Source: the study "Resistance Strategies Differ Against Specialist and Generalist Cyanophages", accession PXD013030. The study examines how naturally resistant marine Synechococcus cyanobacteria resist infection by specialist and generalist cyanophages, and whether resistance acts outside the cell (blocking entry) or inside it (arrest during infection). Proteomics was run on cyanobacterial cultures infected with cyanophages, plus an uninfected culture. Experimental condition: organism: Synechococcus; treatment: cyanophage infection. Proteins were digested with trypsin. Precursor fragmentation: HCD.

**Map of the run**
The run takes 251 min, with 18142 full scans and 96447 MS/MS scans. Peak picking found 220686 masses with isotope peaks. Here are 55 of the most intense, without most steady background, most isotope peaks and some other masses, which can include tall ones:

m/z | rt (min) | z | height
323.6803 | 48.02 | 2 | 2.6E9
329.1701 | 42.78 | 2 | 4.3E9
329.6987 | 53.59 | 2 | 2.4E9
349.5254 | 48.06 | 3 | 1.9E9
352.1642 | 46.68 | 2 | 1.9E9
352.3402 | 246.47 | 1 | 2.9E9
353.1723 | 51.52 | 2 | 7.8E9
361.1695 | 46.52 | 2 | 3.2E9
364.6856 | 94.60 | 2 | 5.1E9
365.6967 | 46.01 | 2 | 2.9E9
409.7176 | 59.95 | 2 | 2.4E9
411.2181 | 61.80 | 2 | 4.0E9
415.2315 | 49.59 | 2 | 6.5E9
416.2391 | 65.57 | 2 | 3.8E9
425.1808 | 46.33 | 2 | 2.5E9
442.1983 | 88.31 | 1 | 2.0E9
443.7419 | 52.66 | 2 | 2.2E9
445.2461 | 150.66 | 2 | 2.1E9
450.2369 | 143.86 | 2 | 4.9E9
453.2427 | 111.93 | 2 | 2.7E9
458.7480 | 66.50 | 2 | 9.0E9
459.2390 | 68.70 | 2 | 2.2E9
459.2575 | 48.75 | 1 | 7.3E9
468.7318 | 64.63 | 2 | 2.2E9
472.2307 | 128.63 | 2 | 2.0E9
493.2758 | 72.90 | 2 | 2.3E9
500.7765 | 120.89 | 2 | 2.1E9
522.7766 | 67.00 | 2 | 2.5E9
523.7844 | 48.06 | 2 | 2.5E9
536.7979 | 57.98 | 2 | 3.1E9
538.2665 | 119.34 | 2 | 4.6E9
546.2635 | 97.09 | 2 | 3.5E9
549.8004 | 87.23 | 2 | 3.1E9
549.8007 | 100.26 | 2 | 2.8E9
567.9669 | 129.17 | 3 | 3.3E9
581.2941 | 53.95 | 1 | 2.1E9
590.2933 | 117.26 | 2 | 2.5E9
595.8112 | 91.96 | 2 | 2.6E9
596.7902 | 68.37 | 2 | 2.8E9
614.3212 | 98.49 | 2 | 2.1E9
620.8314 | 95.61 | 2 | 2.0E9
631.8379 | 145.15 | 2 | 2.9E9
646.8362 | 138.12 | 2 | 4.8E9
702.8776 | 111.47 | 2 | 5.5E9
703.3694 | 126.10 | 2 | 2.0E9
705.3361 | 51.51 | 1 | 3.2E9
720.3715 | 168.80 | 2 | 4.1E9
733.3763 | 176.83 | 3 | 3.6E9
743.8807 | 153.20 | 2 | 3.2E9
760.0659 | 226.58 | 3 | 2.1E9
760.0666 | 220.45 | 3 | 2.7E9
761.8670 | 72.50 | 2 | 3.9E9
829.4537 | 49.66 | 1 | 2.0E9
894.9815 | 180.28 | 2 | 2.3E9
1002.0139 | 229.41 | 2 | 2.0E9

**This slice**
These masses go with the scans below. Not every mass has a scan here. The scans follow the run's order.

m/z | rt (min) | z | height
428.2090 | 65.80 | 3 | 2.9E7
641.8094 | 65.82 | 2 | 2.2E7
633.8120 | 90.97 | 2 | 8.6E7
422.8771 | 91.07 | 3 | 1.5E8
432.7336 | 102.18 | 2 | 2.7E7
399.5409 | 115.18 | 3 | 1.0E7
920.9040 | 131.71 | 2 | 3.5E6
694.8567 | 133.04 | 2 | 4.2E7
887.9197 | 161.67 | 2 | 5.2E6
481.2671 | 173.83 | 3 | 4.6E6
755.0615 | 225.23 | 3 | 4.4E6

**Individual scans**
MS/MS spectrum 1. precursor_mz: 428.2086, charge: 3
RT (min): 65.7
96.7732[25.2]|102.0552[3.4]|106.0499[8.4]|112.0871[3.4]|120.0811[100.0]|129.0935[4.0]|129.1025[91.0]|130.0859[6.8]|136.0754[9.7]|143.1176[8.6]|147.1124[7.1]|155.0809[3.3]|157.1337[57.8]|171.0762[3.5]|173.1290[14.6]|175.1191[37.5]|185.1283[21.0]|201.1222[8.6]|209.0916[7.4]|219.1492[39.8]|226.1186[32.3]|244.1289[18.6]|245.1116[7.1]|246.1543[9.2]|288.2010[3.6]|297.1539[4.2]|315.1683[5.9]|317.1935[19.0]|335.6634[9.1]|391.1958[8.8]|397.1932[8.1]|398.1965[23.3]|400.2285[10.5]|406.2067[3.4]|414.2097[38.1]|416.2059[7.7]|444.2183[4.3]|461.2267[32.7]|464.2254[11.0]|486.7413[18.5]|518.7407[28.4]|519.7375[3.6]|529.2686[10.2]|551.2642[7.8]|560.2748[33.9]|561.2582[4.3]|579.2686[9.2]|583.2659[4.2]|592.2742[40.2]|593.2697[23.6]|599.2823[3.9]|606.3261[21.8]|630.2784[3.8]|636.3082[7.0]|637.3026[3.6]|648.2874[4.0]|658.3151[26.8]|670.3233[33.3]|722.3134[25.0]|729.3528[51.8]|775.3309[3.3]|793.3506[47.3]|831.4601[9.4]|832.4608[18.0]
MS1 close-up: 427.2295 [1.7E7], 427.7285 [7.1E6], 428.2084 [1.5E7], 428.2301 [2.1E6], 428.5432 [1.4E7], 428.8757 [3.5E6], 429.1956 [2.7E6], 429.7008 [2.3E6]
Labelled peaks:
immonium F: 120.08
y7-CH4SO: 729.35
y7: 793.35
y10++: 592.27
a2: 219.15
y1: 175.12
y10-CH4SO++: 560.27
y8++: 461.23
y9++: 518.74
y6-CH4SO: 658.32
y6: 722.31
y5: 593.27
y3: 317.19
y9-CH4SO++: 486.74
y4: 464.23
y4-CH4SO: 400.23
y5-CH4SO: 529.27
y2: 246.15
int FDK: 391.20
int DKA: 315.17
y10-H2O++: 583.27
immonium R-NH3: 112.09
immonium E: 102.06
Proposed peptides:
1. VFDKAEEM[Oxidation]AAR (prob. 99%)

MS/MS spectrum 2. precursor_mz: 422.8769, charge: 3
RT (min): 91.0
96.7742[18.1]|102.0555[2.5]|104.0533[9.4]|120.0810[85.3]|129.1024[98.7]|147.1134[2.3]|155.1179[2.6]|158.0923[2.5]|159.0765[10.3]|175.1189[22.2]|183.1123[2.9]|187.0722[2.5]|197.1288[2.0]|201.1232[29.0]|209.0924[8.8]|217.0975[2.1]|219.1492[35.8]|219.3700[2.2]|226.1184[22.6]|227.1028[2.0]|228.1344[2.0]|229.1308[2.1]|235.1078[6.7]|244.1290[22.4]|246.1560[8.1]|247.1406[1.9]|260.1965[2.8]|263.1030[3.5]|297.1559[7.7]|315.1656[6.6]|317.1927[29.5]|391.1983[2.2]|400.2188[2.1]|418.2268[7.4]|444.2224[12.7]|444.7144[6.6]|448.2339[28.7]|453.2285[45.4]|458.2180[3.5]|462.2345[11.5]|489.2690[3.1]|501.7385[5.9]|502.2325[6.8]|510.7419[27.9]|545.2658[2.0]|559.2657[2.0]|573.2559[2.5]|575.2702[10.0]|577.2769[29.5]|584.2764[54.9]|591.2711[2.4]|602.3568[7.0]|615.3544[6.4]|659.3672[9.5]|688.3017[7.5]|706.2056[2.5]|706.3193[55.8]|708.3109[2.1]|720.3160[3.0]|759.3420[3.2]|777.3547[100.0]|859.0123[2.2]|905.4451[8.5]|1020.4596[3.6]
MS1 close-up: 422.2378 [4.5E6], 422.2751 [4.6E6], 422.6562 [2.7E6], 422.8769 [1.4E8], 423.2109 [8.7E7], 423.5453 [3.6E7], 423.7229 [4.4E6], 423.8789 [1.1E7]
Against scan 1, the neutral mass is about 16.00 Da lighter. The peaks in common include that scan's y1, y2 and y3. Shifted by that mass, divided by the ion's charge: scan 1's y4 to 448.23, y5 to 577.28, y6 to 706.32, y7 to 777.35, y8++ to 453.23.
Labelled peaks:
y7: 777.35
immonium F: 120.08
y6: 706.32
y10++: 584.28
y8++: 453.23
a2: 219.15
y3: 317.19
y5: 577.28
y4: 448.23
y9++: 510.74
int DK: 244.13
y1: 175.12
y8-H2O++: 444.22
int FDKA: 462.23
y10-H2O++: 575.27
immonium M: 104.05
y8: 905.45
y2: 246.16
y6-H2O: 688.30
b9-H2O++: 502.23
int FD-CO: 235.11
y8-NH3++: 444.71
int DKA: 315.17
y9-H2O++: 501.74
int FD: 263.10
y7-H2O: 759.34
y1-NH3: 158.09
immonium E: 102.06
int FDK: 391.20
b2-H2O: 229.13
y5-H2O: 559.27
b2: 247.14
Proposed peptides:
1. VFDKAEEMAAR (prob. 99%)

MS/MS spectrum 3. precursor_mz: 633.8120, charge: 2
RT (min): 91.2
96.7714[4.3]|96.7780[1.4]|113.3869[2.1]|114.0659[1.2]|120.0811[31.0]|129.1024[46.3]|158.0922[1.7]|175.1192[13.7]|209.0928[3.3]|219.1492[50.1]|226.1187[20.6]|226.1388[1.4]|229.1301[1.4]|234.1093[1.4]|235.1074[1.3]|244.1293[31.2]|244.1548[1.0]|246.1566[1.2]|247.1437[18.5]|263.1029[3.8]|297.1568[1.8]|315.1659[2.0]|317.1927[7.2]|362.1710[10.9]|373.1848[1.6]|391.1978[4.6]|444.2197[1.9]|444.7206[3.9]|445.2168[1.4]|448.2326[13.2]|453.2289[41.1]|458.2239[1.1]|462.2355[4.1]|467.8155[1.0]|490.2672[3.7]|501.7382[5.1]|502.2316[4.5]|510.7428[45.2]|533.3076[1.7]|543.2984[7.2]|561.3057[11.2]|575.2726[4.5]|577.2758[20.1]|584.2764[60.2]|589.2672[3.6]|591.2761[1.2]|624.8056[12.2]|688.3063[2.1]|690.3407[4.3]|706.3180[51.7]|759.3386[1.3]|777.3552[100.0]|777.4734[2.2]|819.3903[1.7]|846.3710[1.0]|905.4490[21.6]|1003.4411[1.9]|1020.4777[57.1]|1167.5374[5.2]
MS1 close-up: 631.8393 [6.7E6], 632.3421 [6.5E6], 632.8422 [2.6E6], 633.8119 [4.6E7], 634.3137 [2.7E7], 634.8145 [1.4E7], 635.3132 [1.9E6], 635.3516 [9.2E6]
Same neutral mass as scan 2, in a different charge state and at about the same time. The peaks in common include that scan's y4, y5, y6, y7, y8, y8++, y9++ and y10++.
Labelled peaks:
y7: 777.36
y10++: 584.28
y9: 1020.48
y6: 706.32
a2: 219.15
y9++: 510.74
y8++: 453.23
int DK: 244.13
immonium F: 120.08
y8: 905.45
y5: 577.28
b2: 247.14
y1: 175.12
y4: 448.23
precursor-H2O++: 624.81
b5: 561.31
b3: 362.17
y3: 317.19
y10: 1167.54
y9-H2O++: 501.74
int FDK: 391.20
y10-H2O++: 575.27
b9-H2O++: 502.23
b6: 690.34
int FDKA: 462.24
y8-NH3++: 444.72
int FD: 263.10
b4: 490.27
y6-H2O: 688.31
int DKA: 315.17
y8-H2O++: 444.22
b7: 819.39
a5: 533.31
y1-NH3: 158.09
b2-H2O: 229.13
y7-H2O: 759.34
int FD-CO: 235.11
y2: 246.16
int KAEE: 458.22
Proposed peptides:
1. VFDKAEEMAAR (prob. 99%)

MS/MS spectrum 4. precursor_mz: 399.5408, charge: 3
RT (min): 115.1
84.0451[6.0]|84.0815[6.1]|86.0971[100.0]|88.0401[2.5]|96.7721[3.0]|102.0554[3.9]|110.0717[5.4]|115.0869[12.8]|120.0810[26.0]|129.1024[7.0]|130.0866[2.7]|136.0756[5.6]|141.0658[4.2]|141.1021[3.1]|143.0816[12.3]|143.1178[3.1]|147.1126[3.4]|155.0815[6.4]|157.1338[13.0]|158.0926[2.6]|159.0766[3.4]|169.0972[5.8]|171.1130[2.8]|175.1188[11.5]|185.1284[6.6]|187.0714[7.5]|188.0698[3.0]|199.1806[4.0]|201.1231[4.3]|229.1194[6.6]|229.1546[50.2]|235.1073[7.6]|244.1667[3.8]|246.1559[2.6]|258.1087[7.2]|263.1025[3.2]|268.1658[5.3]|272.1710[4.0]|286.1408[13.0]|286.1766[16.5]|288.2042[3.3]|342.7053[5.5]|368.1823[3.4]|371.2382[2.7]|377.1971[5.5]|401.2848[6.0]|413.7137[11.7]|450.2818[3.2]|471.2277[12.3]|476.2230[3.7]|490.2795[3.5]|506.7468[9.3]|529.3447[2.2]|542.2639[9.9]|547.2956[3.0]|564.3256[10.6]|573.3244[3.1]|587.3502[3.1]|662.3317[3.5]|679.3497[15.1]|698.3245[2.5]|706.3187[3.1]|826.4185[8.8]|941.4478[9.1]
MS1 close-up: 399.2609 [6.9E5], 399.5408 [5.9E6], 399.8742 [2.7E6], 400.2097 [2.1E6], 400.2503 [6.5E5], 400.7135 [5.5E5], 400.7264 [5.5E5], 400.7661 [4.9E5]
Labelled peaks:
immonium L/I: 86.10
immonium F: 120.08
y5: 679.35
a2: 157.13
int AA-CO: 115.09
int AA: 143.08
y7++: 471.23
y6++: 413.71
y4: 564.33
y9++: 542.26
y8++: 506.75
y7: 941.45
y6: 826.42
int DF-CO: 235.11
int AD: 187.07
int AAD: 258.11
y1-H2O: 129.10
b2: 185.13
immonium K-NH3: 84.08
y5-NH3: 662.33
int AD-CO: 159.08
y1: 147.11
int DF: 263.10
y3: 450.28
y4-NH3: 547.30
y1-NH3: 130.09
immonium D: 88.04
Proposed peptides:
1. IAADFDNFRK (prob. 99%)

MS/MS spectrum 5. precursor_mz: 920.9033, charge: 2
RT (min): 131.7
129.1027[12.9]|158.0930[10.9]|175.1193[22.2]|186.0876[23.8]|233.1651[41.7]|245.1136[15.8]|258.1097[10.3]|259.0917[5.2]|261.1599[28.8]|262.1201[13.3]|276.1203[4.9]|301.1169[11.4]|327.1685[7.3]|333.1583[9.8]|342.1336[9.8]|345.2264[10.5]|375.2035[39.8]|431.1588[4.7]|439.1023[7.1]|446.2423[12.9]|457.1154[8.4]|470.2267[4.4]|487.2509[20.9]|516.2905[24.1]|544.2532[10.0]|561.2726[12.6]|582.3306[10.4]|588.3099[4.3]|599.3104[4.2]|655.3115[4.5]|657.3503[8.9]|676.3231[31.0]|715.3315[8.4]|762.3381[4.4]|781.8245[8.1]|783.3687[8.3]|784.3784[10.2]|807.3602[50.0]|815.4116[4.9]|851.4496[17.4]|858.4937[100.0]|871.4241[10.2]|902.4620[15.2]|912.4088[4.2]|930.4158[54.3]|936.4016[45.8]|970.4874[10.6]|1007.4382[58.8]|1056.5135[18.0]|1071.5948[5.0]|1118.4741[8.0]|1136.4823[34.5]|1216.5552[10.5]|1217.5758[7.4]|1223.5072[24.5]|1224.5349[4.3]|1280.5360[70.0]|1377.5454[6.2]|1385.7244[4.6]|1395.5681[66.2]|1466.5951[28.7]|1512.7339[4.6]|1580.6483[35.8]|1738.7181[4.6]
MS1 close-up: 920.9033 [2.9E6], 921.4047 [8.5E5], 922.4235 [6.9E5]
Labelled peaks:
y12: 1280.54
y13: 1395.57
y9: 1007.44
y7: 807.36
y8: 936.40
a2: 233.17
b3: 375.20
y15: 1580.65
y10: 1136.48
y6: 676.32
b2: 261.16
y14: 1466.60
y11: 1223.51
y5: 516.29
int NA: 186.09
y1: 175.12
int FN: 262.12
b4: 446.24
b5: 561.27
int NAD: 301.12
y1-NH3: 158.09
y3: 345.23
int FNA: 333.16
y15-H2O++: 781.82
y10-H2O: 1118.47
y13-H2O: 1377.55
Proposed peptides:
1. IFNADGSEAEMC[Carbamidomethyl]GNGIR (prob. 99%)

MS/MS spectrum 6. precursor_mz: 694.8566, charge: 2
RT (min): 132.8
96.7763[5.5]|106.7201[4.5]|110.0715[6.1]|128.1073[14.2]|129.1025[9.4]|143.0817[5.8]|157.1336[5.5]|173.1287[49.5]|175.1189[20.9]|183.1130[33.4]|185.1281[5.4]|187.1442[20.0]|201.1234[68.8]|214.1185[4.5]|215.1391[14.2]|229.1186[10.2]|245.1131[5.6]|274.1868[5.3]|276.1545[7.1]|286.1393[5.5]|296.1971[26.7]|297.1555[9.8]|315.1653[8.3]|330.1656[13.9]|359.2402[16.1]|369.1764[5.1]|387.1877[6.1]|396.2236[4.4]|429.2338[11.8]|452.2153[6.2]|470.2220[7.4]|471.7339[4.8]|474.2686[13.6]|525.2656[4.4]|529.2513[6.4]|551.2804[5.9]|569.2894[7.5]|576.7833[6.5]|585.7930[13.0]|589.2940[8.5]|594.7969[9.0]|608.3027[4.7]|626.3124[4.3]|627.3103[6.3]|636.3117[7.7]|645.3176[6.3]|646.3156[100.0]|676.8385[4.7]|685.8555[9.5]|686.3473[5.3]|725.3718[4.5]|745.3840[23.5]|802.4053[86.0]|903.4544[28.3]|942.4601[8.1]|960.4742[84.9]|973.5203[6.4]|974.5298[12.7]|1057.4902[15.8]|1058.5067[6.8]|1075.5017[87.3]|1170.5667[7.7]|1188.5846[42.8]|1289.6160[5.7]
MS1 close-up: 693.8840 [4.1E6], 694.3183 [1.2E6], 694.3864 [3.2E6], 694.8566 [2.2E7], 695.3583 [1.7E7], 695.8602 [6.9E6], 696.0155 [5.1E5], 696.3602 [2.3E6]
Labelled peaks:
y6: 646.32
y11: 1075.50
y8: 802.41
y10: 960.47
b2: 201.12
a2: 173.13
y12: 1188.58
b2-H2O: 183.11
y9: 903.45
b3-H2O: 296.20
y7: 745.38
y1: 175.12
int TI-CO: 187.14
y3: 359.24
y11-H2O: 1057.49
int TI: 215.14
int TID: 330.17
y4: 474.27
y12-H2O++: 585.79
b4: 429.23
int ID: 229.12
precursor-H2O++: 685.86
y12++: 594.80
y5: 589.29
int GTGV: 315.17
y10-H2O: 942.46
y13-H2O++: 636.31
y12-H2O: 1170.57
b6-H2O: 569.29
y11-H2O++: 529.25
y13++: 645.32
int TIDG: 387.19
int AL-CO: 157.13
int IDG: 286.14
int AL: 185.13
precursor-NH3++: 686.35
y10-H2O++: 471.73
int GVG: 214.12
b7-H2O: 626.31
Proposed peptides:
1. VTIDGTGVGDDALR (prob. 99%)

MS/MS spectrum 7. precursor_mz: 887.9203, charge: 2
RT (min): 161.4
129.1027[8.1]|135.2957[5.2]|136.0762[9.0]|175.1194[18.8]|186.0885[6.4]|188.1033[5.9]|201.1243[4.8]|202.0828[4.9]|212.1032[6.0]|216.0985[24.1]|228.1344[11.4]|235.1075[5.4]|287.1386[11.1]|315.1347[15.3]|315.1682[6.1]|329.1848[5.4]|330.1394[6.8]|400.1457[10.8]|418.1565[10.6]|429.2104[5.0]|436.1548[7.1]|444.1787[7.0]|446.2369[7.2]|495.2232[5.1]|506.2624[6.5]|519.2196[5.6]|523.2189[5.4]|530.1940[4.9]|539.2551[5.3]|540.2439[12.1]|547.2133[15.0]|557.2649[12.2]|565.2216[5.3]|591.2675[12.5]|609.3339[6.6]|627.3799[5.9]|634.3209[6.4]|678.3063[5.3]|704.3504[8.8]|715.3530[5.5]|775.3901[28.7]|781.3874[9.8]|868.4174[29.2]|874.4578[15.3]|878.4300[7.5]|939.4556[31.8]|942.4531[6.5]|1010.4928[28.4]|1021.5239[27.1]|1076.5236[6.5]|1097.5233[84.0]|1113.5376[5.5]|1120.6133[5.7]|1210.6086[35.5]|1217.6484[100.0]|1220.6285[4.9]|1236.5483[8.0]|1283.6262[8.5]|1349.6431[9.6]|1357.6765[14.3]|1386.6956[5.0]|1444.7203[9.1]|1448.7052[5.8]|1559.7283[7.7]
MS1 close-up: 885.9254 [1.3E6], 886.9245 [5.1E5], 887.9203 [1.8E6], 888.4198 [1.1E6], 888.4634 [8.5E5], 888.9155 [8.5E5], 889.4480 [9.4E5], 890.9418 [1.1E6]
Labelled peaks:
y10: 1097.52
y11: 1210.61
y8: 939.46
y7: 868.42
y9: 1010.49
b2: 216.10
y1: 175.12
b5-H2O: 547.21
y12: 1357.68
b4-H2O: 400.15
b4: 418.16
y6: 781.39
y13: 1444.72
y14: 1559.73
y4: 506.26
y5: 634.32
a2: 188.10
int SF: 235.11
b5: 565.22
b6: 678.31
int IS: 201.12
Proposed peptides:
1. NTDSFISAASFQETTR (prob. 99%)

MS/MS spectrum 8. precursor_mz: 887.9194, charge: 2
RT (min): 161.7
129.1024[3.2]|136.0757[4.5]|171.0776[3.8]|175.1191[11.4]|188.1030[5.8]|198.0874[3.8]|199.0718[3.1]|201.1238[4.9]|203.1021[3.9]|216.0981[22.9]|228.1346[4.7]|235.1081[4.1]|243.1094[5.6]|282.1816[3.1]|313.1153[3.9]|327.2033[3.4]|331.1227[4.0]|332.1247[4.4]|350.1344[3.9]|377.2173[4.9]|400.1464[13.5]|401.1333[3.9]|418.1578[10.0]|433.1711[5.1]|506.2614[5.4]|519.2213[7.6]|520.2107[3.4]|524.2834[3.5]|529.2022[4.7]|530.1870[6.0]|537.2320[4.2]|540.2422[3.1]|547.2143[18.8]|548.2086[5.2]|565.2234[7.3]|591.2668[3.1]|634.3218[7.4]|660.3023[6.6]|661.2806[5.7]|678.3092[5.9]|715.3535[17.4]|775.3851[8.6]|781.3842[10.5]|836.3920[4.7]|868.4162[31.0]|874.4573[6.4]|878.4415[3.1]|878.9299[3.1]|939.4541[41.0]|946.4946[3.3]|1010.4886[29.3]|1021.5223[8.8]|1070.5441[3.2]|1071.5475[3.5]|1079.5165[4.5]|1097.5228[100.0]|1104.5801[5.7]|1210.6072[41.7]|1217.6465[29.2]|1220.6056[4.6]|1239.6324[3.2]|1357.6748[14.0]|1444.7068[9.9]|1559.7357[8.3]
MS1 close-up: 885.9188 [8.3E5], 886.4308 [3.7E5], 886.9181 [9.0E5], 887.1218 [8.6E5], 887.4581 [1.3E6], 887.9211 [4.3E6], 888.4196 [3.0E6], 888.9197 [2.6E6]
The same precursor as scan 7 and at about the same time. Recurring here: scan 7's y7, y8, y9, y10, y11, y12, y13 and y14.
Labelled peaks:
y10: 1097.52
y11: 1210.61
y8: 939.45
y7: 868.42
y9: 1010.49
b2: 216.10
b5-H2O: 547.21
y12: 1357.67
b4-H2O: 400.15
y1: 175.12
y6: 781.38
b4: 418.16
y13: 1444.71
y14: 1559.74
y5: 634.32
b5: 565.22
b6-H2O: 660.30
b6: 678.31
a2: 188.10
b6-NH3: 661.28
y4: 506.26
y3: 377.22
int IS: 201.12
y10-H2O: 1079.52
int DSF-H2O: 332.12
a5: 537.23
int SF: 235.11
b3: 331.12
int DSF: 350.13
b4-NH3: 401.13
b3-H2O: 313.12
int TT: 203.10
b2-H2O: 198.09
b2-NH3: 199.07
Proposed peptides:
1. NTDSFISAASFQETTR (prob. 99%)

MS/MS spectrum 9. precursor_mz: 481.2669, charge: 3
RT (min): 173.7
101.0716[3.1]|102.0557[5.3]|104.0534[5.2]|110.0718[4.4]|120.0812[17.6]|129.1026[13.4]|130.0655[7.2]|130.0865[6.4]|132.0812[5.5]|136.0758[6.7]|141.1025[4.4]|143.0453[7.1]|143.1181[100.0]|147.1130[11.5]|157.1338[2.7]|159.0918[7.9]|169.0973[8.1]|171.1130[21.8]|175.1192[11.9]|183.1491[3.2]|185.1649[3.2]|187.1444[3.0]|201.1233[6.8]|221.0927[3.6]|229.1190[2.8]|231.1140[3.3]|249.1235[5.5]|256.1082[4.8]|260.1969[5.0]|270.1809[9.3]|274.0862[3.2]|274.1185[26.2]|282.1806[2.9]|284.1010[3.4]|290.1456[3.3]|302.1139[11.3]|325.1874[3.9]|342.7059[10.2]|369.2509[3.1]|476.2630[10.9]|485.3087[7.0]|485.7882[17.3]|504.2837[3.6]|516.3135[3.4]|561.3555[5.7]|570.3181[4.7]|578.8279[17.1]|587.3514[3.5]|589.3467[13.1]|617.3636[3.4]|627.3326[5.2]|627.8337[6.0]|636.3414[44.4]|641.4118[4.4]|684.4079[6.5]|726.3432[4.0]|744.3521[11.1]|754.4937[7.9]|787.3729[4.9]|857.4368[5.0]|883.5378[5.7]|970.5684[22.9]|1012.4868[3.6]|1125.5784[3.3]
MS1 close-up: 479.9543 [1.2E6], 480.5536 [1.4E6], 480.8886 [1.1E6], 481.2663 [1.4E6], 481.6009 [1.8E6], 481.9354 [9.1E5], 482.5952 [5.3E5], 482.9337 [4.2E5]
Labelled peaks:
a2: 143.12
y10++: 636.34
int WS: 274.12
y8: 970.57
b2: 171.11
y8++: 485.79
y9++: 578.83
y1-H2O: 129.10
y1: 147.11
int DW: 302.11
y6: 754.49
immonium W: 159.09
y4: 485.31
int LD-CO: 201.12
y1-NH3: 130.09
y10-NH3++: 627.83
y7: 883.54
immonium E: 102.06
y10-H2O++: 627.33
y2: 260.20
int WS-H2O: 256.11
y9-NH3++: 570.32
y5: 641.41
immonium Q: 101.07
int LD: 229.12
Proposed peptides:
1. GLDWSELRPQLK (prob. 70%)
2. GIDWSELRPQLK (prob. 30%)

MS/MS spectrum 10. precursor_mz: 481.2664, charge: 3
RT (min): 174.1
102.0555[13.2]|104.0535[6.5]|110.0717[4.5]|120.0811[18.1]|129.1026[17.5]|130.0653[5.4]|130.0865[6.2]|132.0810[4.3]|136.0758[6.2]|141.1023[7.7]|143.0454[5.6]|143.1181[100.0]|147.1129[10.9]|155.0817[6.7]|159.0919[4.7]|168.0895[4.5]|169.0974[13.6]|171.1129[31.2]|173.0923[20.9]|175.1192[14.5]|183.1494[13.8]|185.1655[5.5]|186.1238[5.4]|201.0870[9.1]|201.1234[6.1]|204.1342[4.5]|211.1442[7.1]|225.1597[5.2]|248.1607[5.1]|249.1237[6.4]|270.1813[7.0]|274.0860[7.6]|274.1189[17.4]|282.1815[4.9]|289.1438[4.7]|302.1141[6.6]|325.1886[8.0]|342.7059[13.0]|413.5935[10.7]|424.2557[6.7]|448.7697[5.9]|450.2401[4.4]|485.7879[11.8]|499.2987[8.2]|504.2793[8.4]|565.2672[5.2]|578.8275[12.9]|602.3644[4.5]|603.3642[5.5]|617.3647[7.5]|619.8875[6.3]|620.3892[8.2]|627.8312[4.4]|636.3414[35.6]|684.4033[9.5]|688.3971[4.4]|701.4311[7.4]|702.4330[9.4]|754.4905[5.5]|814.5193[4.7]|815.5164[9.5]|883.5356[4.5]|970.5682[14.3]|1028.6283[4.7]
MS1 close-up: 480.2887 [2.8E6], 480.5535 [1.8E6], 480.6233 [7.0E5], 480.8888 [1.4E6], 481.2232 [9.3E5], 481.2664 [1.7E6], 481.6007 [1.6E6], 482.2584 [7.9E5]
Labelled peaks:
a2: 143.12
y10++: 636.34
b2: 171.11
y1-H2O: 129.10
y8: 970.57
immonium E: 102.06
y9++: 578.83
y8++: 485.79
y1: 147.11
y1-NH3: 130.09
y6: 754.49
immonium W: 159.09
y7: 883.54
y10-NH3++: 627.83
Proposed peptides:
1. GLDWSELRPQLK (prob. 70%)
2. GIDWSELRPQLK (prob. 30%)

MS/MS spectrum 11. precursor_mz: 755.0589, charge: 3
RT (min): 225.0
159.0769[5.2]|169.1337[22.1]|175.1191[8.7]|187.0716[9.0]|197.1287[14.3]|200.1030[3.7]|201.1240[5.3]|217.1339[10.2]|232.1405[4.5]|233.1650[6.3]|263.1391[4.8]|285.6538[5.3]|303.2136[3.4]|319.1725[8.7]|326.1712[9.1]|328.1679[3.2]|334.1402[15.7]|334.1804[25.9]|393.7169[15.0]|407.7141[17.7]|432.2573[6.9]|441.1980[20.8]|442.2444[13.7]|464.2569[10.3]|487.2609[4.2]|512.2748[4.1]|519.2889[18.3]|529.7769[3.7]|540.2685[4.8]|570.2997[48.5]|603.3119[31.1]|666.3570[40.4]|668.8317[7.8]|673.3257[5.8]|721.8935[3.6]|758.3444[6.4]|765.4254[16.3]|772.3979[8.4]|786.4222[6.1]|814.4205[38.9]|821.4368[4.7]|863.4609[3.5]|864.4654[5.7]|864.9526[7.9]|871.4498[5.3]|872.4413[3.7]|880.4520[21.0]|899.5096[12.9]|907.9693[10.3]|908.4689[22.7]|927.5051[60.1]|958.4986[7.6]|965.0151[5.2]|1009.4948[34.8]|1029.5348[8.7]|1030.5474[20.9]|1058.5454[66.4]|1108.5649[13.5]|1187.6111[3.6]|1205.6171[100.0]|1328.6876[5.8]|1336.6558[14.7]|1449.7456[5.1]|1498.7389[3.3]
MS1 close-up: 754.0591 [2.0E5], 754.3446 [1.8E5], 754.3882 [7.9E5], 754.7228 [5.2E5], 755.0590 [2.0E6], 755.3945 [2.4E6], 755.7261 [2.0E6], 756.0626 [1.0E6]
Labelled peaks: -
Proposed peptides: unidentified

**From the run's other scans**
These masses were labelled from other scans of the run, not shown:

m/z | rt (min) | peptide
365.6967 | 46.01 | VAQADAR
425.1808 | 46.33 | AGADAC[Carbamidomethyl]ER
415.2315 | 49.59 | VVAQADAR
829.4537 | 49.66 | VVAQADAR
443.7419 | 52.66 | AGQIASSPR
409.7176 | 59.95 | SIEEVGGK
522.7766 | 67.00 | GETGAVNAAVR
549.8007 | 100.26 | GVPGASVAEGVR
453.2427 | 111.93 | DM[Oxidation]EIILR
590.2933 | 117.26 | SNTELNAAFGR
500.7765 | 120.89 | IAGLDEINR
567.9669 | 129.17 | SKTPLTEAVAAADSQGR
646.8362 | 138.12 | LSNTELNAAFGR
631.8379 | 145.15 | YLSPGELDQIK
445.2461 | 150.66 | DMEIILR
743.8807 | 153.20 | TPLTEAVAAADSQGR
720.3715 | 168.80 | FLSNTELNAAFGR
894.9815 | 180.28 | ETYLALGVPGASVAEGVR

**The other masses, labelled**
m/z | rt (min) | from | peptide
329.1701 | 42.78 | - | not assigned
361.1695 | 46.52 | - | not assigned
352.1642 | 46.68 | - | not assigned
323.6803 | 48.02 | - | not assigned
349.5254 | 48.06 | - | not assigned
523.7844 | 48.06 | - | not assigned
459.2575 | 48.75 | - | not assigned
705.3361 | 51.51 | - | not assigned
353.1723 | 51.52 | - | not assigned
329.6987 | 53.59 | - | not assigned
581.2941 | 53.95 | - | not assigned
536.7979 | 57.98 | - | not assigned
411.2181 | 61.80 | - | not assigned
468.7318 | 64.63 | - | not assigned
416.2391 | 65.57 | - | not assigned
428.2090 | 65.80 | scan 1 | VFDKAEEM[Oxidation]AAR
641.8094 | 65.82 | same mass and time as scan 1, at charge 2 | VFDKAEEM[Oxidation]AAR
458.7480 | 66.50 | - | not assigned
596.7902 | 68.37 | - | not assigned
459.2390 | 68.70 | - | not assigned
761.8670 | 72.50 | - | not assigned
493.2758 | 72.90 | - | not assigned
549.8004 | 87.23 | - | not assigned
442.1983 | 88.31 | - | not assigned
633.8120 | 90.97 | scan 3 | VFDKAEEMAAR
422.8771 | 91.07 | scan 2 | VFDKAEEMAAR
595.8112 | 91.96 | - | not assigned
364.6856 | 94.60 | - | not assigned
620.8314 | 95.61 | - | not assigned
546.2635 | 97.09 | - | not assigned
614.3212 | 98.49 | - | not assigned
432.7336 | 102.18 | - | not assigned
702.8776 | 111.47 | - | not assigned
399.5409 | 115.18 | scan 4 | IAADFDNFRK
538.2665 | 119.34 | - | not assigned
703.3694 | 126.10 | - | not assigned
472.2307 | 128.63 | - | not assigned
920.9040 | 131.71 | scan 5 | IFNADGSEAEMC[Carbamidomethyl]GNGIR
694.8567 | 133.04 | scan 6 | VTIDGTGVGDDALR
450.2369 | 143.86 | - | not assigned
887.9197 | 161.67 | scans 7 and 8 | NTDSFISAASFQETTR
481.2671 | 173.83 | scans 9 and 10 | GLDWSELRPQLK (I or L uncertain)
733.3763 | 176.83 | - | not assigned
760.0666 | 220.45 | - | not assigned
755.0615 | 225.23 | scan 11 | not assigned
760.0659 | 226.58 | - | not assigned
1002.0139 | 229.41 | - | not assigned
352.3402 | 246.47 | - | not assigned